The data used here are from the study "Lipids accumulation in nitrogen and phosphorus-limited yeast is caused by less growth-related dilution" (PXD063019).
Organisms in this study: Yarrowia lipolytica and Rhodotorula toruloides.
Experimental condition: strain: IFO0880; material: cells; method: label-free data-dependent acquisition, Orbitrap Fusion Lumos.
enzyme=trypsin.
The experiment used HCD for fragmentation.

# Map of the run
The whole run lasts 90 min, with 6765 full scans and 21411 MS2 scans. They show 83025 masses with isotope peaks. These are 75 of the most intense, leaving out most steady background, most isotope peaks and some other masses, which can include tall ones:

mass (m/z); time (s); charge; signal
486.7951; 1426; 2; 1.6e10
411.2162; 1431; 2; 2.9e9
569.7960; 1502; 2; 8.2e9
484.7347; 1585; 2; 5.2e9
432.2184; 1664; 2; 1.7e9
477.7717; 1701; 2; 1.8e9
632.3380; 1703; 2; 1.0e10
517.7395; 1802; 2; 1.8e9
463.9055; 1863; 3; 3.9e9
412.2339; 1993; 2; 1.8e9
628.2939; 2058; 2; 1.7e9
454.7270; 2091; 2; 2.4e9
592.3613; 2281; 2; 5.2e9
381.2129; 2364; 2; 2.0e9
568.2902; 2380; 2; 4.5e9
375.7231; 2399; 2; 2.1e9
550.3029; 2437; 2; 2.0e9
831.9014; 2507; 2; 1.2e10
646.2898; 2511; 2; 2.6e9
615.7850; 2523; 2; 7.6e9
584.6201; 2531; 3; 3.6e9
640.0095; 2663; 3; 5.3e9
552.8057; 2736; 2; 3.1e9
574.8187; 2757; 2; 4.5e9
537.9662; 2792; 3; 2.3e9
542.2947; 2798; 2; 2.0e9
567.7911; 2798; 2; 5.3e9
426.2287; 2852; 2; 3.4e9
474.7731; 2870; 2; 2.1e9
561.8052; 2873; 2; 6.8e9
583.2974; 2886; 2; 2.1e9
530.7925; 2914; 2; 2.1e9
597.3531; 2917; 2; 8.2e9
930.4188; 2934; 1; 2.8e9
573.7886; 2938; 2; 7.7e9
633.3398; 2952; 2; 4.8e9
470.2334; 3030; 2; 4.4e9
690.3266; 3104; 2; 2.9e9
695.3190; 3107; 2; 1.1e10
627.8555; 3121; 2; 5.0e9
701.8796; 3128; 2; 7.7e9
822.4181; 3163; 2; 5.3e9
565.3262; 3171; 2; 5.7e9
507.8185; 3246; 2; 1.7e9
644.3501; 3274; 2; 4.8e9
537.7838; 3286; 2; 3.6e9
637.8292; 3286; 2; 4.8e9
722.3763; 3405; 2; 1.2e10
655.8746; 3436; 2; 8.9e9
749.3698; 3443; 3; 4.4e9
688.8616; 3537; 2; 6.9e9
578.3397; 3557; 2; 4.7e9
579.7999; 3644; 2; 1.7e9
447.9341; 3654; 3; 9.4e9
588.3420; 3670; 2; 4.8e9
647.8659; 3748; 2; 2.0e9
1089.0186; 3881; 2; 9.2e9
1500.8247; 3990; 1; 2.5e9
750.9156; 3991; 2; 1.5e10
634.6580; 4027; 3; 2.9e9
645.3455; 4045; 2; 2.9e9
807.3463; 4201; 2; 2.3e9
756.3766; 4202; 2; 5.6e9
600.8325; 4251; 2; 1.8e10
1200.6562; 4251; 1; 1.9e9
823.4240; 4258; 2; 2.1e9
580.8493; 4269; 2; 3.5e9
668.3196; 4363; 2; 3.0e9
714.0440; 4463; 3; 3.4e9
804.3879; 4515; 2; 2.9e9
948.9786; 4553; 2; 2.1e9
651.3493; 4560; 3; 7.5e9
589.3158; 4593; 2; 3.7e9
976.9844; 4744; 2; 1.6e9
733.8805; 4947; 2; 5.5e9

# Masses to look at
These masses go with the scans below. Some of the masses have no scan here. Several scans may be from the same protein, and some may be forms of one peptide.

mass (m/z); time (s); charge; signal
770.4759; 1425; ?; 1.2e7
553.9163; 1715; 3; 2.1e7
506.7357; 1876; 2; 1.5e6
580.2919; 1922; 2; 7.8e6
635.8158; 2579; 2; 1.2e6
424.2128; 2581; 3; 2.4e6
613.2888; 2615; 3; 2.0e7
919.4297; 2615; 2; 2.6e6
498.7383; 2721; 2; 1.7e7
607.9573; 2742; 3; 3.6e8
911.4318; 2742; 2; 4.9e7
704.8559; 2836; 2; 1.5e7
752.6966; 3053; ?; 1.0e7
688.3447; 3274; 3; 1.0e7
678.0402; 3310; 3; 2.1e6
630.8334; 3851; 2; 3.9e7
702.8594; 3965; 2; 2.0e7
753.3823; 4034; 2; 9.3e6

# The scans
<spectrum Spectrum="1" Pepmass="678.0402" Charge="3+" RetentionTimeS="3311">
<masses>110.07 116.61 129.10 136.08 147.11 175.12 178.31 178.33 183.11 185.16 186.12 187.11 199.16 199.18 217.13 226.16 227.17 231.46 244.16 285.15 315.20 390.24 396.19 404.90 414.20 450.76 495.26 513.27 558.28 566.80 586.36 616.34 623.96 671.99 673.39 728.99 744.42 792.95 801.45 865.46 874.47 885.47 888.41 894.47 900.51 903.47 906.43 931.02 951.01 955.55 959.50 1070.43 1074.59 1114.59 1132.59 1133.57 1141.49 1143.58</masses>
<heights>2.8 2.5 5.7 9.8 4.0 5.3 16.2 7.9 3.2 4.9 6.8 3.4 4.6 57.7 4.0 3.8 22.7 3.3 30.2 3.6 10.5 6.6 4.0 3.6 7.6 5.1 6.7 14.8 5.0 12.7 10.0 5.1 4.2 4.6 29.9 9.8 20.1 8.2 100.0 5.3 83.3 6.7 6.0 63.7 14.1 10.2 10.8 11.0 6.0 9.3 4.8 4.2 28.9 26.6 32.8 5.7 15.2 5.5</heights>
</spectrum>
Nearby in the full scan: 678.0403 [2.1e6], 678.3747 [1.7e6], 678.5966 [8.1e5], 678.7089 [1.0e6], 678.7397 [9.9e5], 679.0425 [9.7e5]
Rank 1: SGKALNALETFVEASKAAPK, 0.75
Protein: Anthranilate phosphoribosyltransferase (B0I71DRAFT_164198, A0A371C9F2, Yarrowia lipolytica), if the peptide is right
Ion assignments: y1 (147.11); y2 (244.16); y3 (315.20); y8 (801.45); y9 (900.51); y9^2 (450.76); b11 (1132.59); b11^2 (566.80); b12^2 (616.34); y1-18 (129.10); y2-18 (226.16); b11-18 (1114.59); b11-17^2 (558.28)

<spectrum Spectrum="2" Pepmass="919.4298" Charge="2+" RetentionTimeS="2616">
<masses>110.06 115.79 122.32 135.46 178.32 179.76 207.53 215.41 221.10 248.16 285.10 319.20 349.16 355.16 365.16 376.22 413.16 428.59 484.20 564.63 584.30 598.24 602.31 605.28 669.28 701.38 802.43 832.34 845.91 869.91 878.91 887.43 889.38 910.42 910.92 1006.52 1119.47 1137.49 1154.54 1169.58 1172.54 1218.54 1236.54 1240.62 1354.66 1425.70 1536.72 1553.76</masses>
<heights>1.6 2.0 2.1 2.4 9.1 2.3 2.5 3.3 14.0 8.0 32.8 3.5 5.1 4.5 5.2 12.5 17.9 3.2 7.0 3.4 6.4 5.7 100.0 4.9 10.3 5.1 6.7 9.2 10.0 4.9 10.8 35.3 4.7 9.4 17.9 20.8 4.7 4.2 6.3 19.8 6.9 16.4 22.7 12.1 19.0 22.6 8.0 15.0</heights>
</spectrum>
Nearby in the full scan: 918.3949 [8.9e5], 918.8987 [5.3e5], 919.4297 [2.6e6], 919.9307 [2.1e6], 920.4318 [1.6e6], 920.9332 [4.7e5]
Rank 1: M(+15.99)HQANAYGFTVPEGATK, 0.99
Protein: Glutathione reductase (AAT19DRAFT_15482, A0A2T0A7E1)
Ion assignments: y2 (248.16); y3 (319.20); y4 (376.22); y6 (602.31); y7 (701.38); y8 (802.43); y10 (1006.52); y11 (1169.58); y12 (1240.62); y13 (1354.66); y14 (1425.70); y15 (1553.76); y16^2 (845.91); b2 (285.10); b3 (413.16); b4 (484.20); b5 (598.24); b6 (669.28); b7 (832.34); b10 (1137.49); b11 (1236.54); y6-18 (584.30); y15-17 (1536.72); b2-64 (221.10); b3-64 (349.16); b6-64 (605.28); b10-18 (1119.47); b11-64 (1172.54); b11-18 (1218.54); parent-64^2 (887.43); parent-18^2 (910.42); parent-17^2 (910.92); int PEGA (355.16)

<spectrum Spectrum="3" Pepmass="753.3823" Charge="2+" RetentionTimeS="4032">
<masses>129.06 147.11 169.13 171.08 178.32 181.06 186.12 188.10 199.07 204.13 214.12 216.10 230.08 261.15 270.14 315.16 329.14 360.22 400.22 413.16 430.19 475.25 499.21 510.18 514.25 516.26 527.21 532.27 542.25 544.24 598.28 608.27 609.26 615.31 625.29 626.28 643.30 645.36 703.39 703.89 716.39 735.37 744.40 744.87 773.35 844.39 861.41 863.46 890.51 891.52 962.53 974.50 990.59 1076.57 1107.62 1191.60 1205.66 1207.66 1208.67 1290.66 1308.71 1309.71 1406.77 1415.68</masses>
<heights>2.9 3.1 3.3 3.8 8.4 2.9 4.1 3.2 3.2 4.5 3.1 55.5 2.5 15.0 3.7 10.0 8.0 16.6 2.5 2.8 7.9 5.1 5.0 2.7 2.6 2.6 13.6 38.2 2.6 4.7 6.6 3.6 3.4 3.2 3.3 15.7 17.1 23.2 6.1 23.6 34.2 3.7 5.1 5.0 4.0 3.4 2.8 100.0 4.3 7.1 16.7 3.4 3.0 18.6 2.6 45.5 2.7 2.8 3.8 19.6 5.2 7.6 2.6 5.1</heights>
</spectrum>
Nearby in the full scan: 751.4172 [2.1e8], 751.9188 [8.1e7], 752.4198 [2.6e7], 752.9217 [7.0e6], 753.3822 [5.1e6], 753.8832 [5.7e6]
Rank 1: TNVDNVFAIGDVGGK, 0.99
Protein: Glutathione reductase (AAT19DRAFT_15482, A0A2T0A7E1)
Ion assignments: y1 (147.11); y2 (204.13); y3 (261.15); y4 (360.22); y5 (475.25); y6 (532.27); y7 (645.36); y8 (716.39); y9 (863.46); y10 (962.53); y11 (1076.57); y12 (1191.60); y13 (1290.66); b2 (216.10); b3 (315.16); b4 (430.19); b5 (544.24); b6 (643.30); b8 (861.41); b9 (974.50); y2-18 (186.12); b2-17 (199.07); b5-17 (527.21); b6-18 (625.29); b6-17 (626.28); b7-17 (773.35); b8-17 (844.39); a2 (188.10); a6 (615.31); parent-17^2 (744.87); int NV (214.12); int DN (230.08); int NVD (329.14)

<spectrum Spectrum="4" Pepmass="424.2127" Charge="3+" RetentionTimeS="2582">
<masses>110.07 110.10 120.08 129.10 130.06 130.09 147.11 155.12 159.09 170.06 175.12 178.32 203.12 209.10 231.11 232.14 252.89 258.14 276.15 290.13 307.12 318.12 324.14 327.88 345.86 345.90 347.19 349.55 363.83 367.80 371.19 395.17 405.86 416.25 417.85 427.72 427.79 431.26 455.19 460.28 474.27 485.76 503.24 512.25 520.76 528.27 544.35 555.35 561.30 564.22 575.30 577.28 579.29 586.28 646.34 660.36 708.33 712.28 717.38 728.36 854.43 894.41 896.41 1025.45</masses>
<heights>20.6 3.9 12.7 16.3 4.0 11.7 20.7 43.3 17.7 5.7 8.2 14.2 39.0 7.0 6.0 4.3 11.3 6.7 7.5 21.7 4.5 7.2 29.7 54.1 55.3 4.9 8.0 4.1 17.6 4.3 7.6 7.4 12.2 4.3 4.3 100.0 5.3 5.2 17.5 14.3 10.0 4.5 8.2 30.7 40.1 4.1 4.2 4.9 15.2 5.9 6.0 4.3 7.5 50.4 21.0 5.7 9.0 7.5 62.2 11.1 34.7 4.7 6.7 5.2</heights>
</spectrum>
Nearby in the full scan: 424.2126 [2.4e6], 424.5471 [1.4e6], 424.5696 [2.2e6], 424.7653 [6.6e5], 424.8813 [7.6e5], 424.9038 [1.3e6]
Rank 1: VMWHAADLAEK, 0.99
Protein: Glutathione reductase (AAT19DRAFT_15482, A0A2T0A7E1)
Ion assignments: y1 (147.11); y2 (276.15); y3 (347.19); y4 (460.28); y5 (575.30); y6 (646.34); y7 (717.38); y8 (854.43); y8^2 (427.72); y9^2 (520.76); y10^2 (586.28); b2 (231.11); y1-18 (129.10); y1-17 (130.09); y2-18 (258.14); y9-17^2 (512.25); y10-18^2 (577.28); a2 (203.12); int HA (209.10); int MW-28 (290.13); int MW (318.12); int WH (324.14); int AADL (371.19); int MWH (455.19); Imm-H (110.07); Imm-W (159.09)
Apparently also in the isolation window: ERLEAELAAAAK (3+), giving y5 (431.26); b4 (528.27); y6 (544.35); b6 (728.36)

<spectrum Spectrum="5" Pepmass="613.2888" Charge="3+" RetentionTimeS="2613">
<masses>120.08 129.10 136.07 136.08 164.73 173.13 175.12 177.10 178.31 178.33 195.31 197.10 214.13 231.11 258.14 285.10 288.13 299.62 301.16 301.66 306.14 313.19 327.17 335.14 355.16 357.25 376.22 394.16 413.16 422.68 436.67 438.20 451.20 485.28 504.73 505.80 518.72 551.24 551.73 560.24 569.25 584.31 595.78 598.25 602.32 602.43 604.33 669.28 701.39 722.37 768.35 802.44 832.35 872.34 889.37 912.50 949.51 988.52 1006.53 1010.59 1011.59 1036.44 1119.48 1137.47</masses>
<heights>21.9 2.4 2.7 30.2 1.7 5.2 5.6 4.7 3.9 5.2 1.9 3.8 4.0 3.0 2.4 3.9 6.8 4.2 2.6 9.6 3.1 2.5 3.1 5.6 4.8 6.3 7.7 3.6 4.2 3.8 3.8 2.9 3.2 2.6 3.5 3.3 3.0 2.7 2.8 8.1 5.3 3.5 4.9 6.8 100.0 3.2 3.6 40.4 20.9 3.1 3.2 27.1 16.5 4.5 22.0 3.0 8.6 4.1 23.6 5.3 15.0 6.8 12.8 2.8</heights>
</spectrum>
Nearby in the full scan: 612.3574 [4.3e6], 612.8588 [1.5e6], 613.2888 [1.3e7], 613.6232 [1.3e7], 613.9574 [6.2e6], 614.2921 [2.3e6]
The same neutral mass as scan 2, at another charge and at about the same time. Recurring here: scan 2's b6, b7, b10, y4, y6, y7, y8 and y10.
Rank 1: M(+15.99)HQANAYGFTVPEGATK, 0.99
Protein: Glutathione reductase (AAT19DRAFT_15482, A0A2T0A7E1)
Ion assignments: y4 (376.22); y6 (602.32); y6^2 (301.66); y7 (701.39); y8 (802.44); y9 (949.51); y10 (1006.53); b2 (285.10); b3 (413.16); b5 (598.25); b5^2 (299.62); b6 (669.28); b6^2 (335.14); b7 (832.35); b8 (889.37); b9 (1036.44); b9^2 (518.72); b10 (1137.47); b10^2 (569.25); y1-18 (129.10); y6-18 (584.31); y10-18 (988.52); b7-64 (768.35); b8-17 (872.34); b8-17^2 (436.67); b10-18 (1119.48); b10-18^2 (560.24); int GFT-18 (288.13); int GFT (306.14); int PEGA (355.16); int HQAN (451.20); Imm-F (120.08); Imm-Y (136.08)

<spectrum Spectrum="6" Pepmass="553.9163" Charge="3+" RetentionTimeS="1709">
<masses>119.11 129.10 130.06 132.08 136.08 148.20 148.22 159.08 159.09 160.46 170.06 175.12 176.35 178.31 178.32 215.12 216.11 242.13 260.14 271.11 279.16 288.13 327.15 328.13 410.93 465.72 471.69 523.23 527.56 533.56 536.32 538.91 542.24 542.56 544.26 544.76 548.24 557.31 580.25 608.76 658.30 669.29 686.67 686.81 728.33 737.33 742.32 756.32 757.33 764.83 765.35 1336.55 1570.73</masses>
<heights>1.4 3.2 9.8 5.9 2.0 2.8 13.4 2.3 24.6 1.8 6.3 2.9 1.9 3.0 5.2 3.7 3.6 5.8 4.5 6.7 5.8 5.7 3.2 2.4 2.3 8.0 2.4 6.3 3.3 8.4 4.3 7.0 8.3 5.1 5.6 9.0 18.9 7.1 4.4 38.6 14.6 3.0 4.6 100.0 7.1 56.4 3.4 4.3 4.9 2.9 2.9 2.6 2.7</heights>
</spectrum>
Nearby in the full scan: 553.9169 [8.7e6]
Rank 1: WTGVGNDEEDERPR, 0.99
Protein: D-lactate dehydrogenase (cytochrome) (FGENESH: predicted gene_3.429, A0A0K3CBV1)
Ion assignments: y1 (175.12); y4 (557.31); y4^2 (279.16); y7^2 (465.72); y8^2 (523.23); y9^2 (580.25); y10^2 (608.76); y11^2 (658.30); y12^2 (686.81); y13^2 (737.33); b2 (288.13); y13-18^2 (728.33); b3-18 (327.15); a2 (260.14); parent-17^3 (548.24); Imm-W (159.09)

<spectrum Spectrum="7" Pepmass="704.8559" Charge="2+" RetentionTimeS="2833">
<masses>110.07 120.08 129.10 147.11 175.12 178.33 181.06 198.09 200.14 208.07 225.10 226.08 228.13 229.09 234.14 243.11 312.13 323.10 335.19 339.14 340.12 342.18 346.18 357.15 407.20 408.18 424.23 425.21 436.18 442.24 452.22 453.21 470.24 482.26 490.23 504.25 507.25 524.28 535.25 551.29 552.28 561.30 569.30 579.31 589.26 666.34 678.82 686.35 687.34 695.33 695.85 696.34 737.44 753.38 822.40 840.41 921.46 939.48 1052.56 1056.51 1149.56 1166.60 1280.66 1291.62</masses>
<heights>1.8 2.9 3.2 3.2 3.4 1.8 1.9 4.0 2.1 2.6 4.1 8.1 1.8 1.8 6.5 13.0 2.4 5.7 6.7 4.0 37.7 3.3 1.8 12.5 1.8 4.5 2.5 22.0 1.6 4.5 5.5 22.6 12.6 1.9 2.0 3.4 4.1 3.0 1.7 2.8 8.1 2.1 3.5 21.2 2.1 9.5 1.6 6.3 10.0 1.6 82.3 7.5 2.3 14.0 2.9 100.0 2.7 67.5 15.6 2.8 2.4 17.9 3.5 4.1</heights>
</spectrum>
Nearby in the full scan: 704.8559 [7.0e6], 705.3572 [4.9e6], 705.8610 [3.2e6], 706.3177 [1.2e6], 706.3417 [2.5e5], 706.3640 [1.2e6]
Rank 1: QNNLVSSSPFTSK, 0.99
Protein: 5'-deoxynucleotidase (FGENESH: predicted gene_9.340, A0A0K3CJM1)
Ion assignments: y1 (147.11); y2 (234.14); y3 (335.19); y4 (482.26); y5 (579.31); y6 (666.34); y7 (753.38); y8 (840.41); y9 (939.48); y10 (1052.56); y11 (1166.60); y12 (1280.66); b2 (243.11); b3 (357.15); b4 (470.24); b5 (569.30); y1-18 (129.10); y5-18 (561.30); y8-18 (822.40); y9-18 (921.46); b2-18 (225.10); b2-17 (226.08); b3-18 (339.14); b3-17 (340.12); b4-18 (452.22); b4-17 (453.21); b5-18 (551.29); b5-17 (552.28); b10-18 (1056.51); a4 (442.24); parent-18^2 (695.85); parent-17^2 (696.34); int NL-28 (200.14); int NL (228.13); int NN (229.09); int NNL (342.18); int PFT (346.18); Imm-F (120.08)

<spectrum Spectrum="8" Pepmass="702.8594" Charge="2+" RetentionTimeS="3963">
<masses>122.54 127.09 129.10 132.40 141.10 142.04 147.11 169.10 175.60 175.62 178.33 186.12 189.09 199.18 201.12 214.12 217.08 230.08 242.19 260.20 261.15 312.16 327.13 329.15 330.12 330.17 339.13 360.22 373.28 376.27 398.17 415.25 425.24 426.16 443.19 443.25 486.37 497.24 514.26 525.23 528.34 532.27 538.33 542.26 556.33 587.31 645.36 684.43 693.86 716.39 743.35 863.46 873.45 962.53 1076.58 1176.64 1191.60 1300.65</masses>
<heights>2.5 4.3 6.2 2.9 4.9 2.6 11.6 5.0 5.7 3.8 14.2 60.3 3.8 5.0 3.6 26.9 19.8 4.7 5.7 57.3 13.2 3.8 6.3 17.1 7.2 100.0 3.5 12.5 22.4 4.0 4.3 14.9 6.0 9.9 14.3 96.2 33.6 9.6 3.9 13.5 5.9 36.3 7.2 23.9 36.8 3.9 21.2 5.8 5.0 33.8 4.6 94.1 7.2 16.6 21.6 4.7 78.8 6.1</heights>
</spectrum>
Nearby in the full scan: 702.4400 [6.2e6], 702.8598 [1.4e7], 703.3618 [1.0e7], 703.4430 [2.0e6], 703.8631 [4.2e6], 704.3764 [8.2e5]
Relative to scan 3, this peptide measures about 101.05 Da lighter. Shared peaks include that scan's y4, y6, y7, y8, y9, y10, y11 and y12. Moved by the same mass: scan 3's b3 to 214.12 (b2 here), b4 to 329.15 (b3 here), b5 to 443.19 (b4 here), b6 to 542.26 (b5 here), b9 to 873.45 (b8 here).
Rank 1: NVDNVFAIGDVGGK, 0.99
Protein: Glutathione reductase (AAT19DRAFT_15482, A0A2T0A7E1)
Ion assignments: y1 (147.11); y3 (261.15); y4 (360.22); y6 (532.27); y7 (645.36); y8 (716.39); y9 (863.46); y10 (962.53); y11 (1076.58); y12 (1191.60); b2 (214.12); b3 (329.15); b4 (443.19); b5 (542.26); b8 (873.45); y1-18 (129.10); y6-18 (514.26); b4-17 (426.16); b5-17 (525.23); a2 (186.12); parent-18^2 (693.86); int DN (230.08)

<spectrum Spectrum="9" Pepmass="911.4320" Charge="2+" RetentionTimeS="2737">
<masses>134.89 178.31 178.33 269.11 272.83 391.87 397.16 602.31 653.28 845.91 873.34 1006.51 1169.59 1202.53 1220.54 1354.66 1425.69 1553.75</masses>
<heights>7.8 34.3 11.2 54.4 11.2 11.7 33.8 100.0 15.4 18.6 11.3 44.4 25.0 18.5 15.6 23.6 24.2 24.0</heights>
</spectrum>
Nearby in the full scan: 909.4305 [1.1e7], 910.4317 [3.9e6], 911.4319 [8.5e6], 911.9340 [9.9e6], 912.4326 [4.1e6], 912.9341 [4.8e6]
Relative to scan 5, the neutral mass is about 16.00 Da lighter. The peaks in common include scan 5's y6 and y10. Moved by the same mass: scan 5's b2 to 269.11, b3 to 397.16, b6 to 653.28.
Rank 1: MHQANAYGFTVPEGATK, 0.90
Protein: Glutathione reductase (AAT19DRAFT_15482, A0A2T0A7E1)
Ion assignments: y6 (602.31); y10 (1006.51); y11 (1169.59); y13 (1354.66); y14 (1425.69); y15 (1553.75); y16^2 (845.91); b2 (269.11); b3 (397.16); b6 (653.28); b11 (1220.54); b11-18 (1202.53)

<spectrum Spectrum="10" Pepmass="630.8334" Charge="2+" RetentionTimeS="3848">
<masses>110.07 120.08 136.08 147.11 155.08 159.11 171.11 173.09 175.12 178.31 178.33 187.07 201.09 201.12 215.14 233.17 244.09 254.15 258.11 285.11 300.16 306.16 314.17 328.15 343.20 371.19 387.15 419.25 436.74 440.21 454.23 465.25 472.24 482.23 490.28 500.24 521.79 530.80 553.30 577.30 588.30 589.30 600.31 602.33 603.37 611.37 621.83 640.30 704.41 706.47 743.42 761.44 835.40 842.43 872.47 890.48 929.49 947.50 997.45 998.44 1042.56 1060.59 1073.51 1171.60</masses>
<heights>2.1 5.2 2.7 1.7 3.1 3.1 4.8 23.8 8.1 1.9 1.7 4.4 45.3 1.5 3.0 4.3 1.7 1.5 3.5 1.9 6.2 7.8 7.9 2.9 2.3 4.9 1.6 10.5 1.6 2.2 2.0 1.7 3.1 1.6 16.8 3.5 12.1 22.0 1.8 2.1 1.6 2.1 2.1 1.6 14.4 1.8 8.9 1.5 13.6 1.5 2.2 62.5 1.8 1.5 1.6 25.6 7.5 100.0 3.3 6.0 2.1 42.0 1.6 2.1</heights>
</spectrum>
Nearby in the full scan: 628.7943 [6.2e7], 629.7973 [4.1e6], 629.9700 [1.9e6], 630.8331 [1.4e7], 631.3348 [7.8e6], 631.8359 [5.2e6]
Rank 1: AELGEGTLALMR, 0.99
Protein: D-lactate dehydrogenase (cytochrome) (FGENESH: predicted gene_3.429, A0A0K3CBV1)
Ion assignments: y1 (175.12); y2 (306.16); y3 (419.25); y4 (490.28); y5 (603.37); y6 (704.41); y7 (761.44); y8 (890.48); y9 (947.50); y10 (1060.59); y10^2 (530.80); b2 (201.09); b3 (314.17); b4 (371.19); b5 (500.24); b9 (842.43); y7-18 (743.42); y8-18 (872.47); y8-18^2 (436.74); y9-18 (929.49); y9-18^2 (465.25); y10-18^2 (521.79); b5-18 (482.23); b7-18 (640.30); a2 (173.09); a4 (343.20); a5 (472.24); parent-18^2 (621.83); int LG (171.11); int GE (187.07); int TL (215.14); int GEG (244.09); int ELG (300.16)

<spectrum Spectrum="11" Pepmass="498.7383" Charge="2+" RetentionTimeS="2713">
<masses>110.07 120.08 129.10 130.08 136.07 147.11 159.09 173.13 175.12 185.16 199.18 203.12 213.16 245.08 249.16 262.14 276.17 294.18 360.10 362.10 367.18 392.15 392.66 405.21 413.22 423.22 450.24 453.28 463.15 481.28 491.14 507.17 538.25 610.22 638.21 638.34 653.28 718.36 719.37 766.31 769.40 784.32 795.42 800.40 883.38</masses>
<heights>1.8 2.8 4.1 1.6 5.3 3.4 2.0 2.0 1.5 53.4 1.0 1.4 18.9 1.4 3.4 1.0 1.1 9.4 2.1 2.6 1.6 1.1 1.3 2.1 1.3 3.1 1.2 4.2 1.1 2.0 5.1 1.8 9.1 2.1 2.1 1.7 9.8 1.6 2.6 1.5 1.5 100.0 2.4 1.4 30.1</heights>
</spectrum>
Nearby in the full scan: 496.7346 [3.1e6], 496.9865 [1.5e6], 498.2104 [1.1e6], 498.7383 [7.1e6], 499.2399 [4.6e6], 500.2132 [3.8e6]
Rank 1: IVMDDEFK, 0.99
Protein: Phosphatidate cytidylyltransferase, mitochondrial (FGENESH: predicted gene_15.221, A0A0K3CN70)
Ion assignments: y1 (147.11); y2 (294.18); y3 (423.22); y4 (538.25); y5 (653.28); y6 (784.32); y6^2 (392.66); y7 (883.38); b2 (213.16); y1-18 (129.10); y1-17 (130.08); y2-18 (276.17); y3-18 (405.21); y6-18 (766.31); a2 (185.16); int DE (245.08); int DDE (360.10); int MDD (362.10); int DEF (392.15); int MDDE (491.14); int DDEF (507.17); Imm-F (120.08)

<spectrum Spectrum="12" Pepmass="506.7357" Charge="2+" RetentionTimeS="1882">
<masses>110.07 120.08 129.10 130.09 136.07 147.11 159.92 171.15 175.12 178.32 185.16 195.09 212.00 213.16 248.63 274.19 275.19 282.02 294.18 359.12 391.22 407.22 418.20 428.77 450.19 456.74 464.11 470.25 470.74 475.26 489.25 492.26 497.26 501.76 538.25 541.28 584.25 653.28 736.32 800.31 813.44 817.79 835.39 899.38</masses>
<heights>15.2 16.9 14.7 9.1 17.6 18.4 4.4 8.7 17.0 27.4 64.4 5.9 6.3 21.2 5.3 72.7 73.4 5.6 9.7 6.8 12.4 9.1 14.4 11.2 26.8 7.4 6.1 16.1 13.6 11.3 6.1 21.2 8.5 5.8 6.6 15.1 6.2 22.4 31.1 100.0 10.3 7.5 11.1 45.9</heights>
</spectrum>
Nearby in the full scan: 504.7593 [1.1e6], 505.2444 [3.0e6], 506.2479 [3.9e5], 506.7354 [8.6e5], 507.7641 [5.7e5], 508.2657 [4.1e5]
Against scan 11, the neutral mass is about 15.99 Da heavier. Recurring here: that scan's b2, y1, y2, y4 and y5. Moved by the same mass: that scan's y6 to 800.31, y7 to 899.38.
Rank 1: IVM(+15.99)DDEFK, 0.99
Protein: Phosphatidate cytidylyltransferase, mitochondrial (FGENESH: predicted gene_15.221, A0A0K3CN70)
Ion assignments: y1 (147.11); y2 (294.18); y4 (538.25); y5 (653.28); y6 (800.31); y7 (899.38); y7^2 (450.19); b2 (213.16); y1-18 (129.10); y1-17 (130.09); y6-64 (736.32); y7-64 (835.39); y7-64^2 (418.20); a2 (185.16); Imm-F (120.08)

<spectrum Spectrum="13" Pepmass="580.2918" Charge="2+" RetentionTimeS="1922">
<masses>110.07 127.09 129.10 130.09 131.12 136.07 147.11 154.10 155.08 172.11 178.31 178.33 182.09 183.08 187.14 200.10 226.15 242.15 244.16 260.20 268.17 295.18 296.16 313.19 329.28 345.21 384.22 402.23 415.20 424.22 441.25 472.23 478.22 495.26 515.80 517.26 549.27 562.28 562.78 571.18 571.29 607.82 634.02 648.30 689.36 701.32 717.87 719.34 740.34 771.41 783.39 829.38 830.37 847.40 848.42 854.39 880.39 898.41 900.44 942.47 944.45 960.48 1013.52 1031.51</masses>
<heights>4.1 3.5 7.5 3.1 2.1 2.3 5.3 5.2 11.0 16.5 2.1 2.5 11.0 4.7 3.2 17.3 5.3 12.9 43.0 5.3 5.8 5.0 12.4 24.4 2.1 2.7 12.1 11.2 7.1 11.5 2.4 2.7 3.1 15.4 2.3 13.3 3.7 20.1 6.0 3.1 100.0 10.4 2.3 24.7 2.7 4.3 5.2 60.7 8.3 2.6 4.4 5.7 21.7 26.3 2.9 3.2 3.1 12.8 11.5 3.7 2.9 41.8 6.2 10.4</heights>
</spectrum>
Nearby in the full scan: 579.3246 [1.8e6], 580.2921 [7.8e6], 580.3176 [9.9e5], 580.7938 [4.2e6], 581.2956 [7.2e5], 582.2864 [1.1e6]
Rank 1: QALQAMN(+0.98)GTPK, 0.99
Protein: RNA polymerase II-associated protein (FGENESH: predicted gene_1.240, A0A0K3C479)
Ion assignments: y1 (147.11); y2 (244.16); y3 (345.21); y4 (402.23); y5 (517.26); y6 (648.30); y7 (719.34); y8 (847.40); y9 (960.48); y10 (1031.51); b2 (200.10); b3 (313.19); b4 (441.25); y1-18 (129.10); y1-17 (130.09); y2-18 (226.15); y4-18 (384.22); y7-18 (701.32); y8-18 (829.38); y8-17 (830.37); y8-18^2 (415.20); y9-18 (942.47); y9-17^2 (472.23); y10-18 (1013.52); b2-18 (182.09); b2-17 (183.08); b3-18 (295.18); b3-17 (296.16); b4-17 (424.22); b5-17 (495.26); b7-18 (740.34); b9-18 (898.41); a2 (172.11); parent-18^2 (571.29); int LQ (242.15)

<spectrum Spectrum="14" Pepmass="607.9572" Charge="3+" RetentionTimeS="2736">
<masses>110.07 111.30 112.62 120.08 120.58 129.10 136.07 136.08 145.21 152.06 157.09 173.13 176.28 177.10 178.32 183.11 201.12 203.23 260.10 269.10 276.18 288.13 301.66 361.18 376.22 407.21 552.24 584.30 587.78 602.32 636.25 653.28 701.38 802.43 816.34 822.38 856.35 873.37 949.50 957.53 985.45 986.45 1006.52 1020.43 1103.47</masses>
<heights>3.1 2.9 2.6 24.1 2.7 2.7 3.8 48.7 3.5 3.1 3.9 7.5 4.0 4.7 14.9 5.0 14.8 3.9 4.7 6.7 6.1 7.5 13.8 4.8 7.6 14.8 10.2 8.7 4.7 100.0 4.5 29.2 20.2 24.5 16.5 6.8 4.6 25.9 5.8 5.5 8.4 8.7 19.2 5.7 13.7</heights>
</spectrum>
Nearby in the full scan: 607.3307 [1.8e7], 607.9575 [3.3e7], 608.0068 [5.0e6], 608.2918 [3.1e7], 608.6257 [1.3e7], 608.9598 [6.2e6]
Same neutral mass as scan 9, in a different charge state and at about the same time. Recurring here: that scan's b2, b6, y6 and y10.
Rank 1: MHQANAYGFTVPEGATK, 0.99
Protein: Glutathione reductase (AAT19DRAFT_15482, A0A2T0A7E1)
Ion assignments: y4 (376.22); y6 (602.32); y6^2 (301.66); y7 (701.38); y8 (802.43); y9 (949.50); y10 (1006.52); b2 (269.10); b6 (653.28); b7 (816.34); b8 (873.37); b9 (1020.43); y1-18 (129.10); y6-18 (584.30); b6-17 (636.25); b8-17 (856.35); b10-18 (1103.47); b10-18^2 (552.24); int TV-28 (173.13); int TV-18 (183.11); int TV (201.12); Imm-H (110.07); Imm-F (120.08); Imm-Y (136.08)

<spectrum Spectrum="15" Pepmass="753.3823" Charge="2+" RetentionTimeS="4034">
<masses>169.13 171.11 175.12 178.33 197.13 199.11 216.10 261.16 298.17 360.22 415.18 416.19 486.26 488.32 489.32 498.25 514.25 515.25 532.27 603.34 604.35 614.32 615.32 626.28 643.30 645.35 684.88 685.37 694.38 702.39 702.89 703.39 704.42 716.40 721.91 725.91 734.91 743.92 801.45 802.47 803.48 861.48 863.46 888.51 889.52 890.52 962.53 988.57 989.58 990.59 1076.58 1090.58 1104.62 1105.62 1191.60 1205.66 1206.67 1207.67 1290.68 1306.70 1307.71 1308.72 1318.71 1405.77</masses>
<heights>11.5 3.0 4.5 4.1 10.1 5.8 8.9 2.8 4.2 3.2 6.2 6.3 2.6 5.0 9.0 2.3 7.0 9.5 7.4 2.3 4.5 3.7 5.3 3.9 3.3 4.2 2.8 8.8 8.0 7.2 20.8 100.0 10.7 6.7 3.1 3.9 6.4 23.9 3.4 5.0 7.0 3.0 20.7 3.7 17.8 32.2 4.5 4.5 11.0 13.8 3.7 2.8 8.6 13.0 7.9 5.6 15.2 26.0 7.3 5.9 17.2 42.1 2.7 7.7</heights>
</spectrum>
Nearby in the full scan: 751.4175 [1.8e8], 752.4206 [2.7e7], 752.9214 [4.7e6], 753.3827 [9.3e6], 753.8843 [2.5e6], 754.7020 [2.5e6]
Same precursor as scan 3 and at about the same time. Recurring here: scan 3's y6, y7, y8, y9, y10, y11, y12 and y13.
Rank 1: TNVDNVFAIGDVGGK, 0.90
Protein: Glutathione reductase (AAT19DRAFT_15482, A0A2T0A7E1)
Ion assignments: y3 (261.16); y4 (360.22); y6 (532.27); y7 (645.35); y8 (716.40); y9 (863.46); y10 (962.53); y11 (1076.58); y12 (1191.60); y13 (1290.68); b2 (216.10); b6 (643.30); y6-17 (515.25); b6-17 (626.28)

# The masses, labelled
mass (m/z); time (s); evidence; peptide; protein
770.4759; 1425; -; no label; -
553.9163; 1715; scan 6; WTGVGNDEEDERPR; D-lactate dehydrogenase (cytochrome) (A0A0K3CBV1)
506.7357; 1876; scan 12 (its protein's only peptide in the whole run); IVM(+15.99)DDEFK; Phosphatidate cytidylyltransferase, mitochondrial (A0A0K3CN70) (rests on one peptide)
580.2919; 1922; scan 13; QALQAMN(+0.98)GTPK; RNA polymerase II-associated protein (A0A0K3C479)
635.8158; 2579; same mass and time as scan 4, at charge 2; VMWHAADLAEK; Glutathione reductase (A0A2T0A7E1)
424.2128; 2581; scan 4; VMWHAADLAEK; Glutathione reductase (A0A2T0A7E1)
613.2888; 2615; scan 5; M(+15.99)HQANAYGFTVPEGATK; Glutathione reductase (A0A2T0A7E1)
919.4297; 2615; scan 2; M(+15.99)HQANAYGFTVPEGATK; Glutathione reductase (A0A2T0A7E1)
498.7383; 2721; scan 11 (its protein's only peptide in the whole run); IVMDDEFK; Phosphatidate cytidylyltransferase, mitochondrial (A0A0K3CN70) (rests on one peptide)
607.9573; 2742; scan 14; MHQANAYGFTVPEGATK; Glutathione reductase (A0A2T0A7E1)
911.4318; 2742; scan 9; MHQANAYGFTVPEGATK; Glutathione reductase (A0A2T0A7E1)
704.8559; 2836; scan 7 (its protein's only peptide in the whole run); QNNLVSSSPFTSK; 5'-deoxynucleotidase (A0A0K3CJM1) (rests on one peptide)
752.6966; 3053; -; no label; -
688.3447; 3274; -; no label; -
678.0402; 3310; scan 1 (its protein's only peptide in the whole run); SGKALNALETFVEASKAAPK (uncertain); Anthranilate phosphoribosyltransferase (A0A371C9F2), if the peptide is right (rests on one peptide)
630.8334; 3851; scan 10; AELGEGTLALMR; D-lactate dehydrogenase (cytochrome) (A0A0K3CBV1)
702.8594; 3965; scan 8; NVDNVFAIGDVGGK; Glutathione reductase (A0A2T0A7E1)
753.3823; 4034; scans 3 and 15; TNVDNVFAIGDVGGK; Glutathione reductase (A0A2T0A7E1)

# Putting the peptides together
- Scans 2, 3, 4, 5, 8, 9, 14 and 15: 4 peptides of Glutathione reductase (AAT19DRAFT_15482, A0A2T0A7E1). These scans cover residues 67-94 and 331-345 of its 490 residues.
- Scans 6 and 10: 2 peptides of D-lactate dehydrogenase (cytochrome) (FGENESH: predicted gene_3.429, A0A0K3CBV1). These scans cover residues 120-133 and 498-509 of its 537 residues.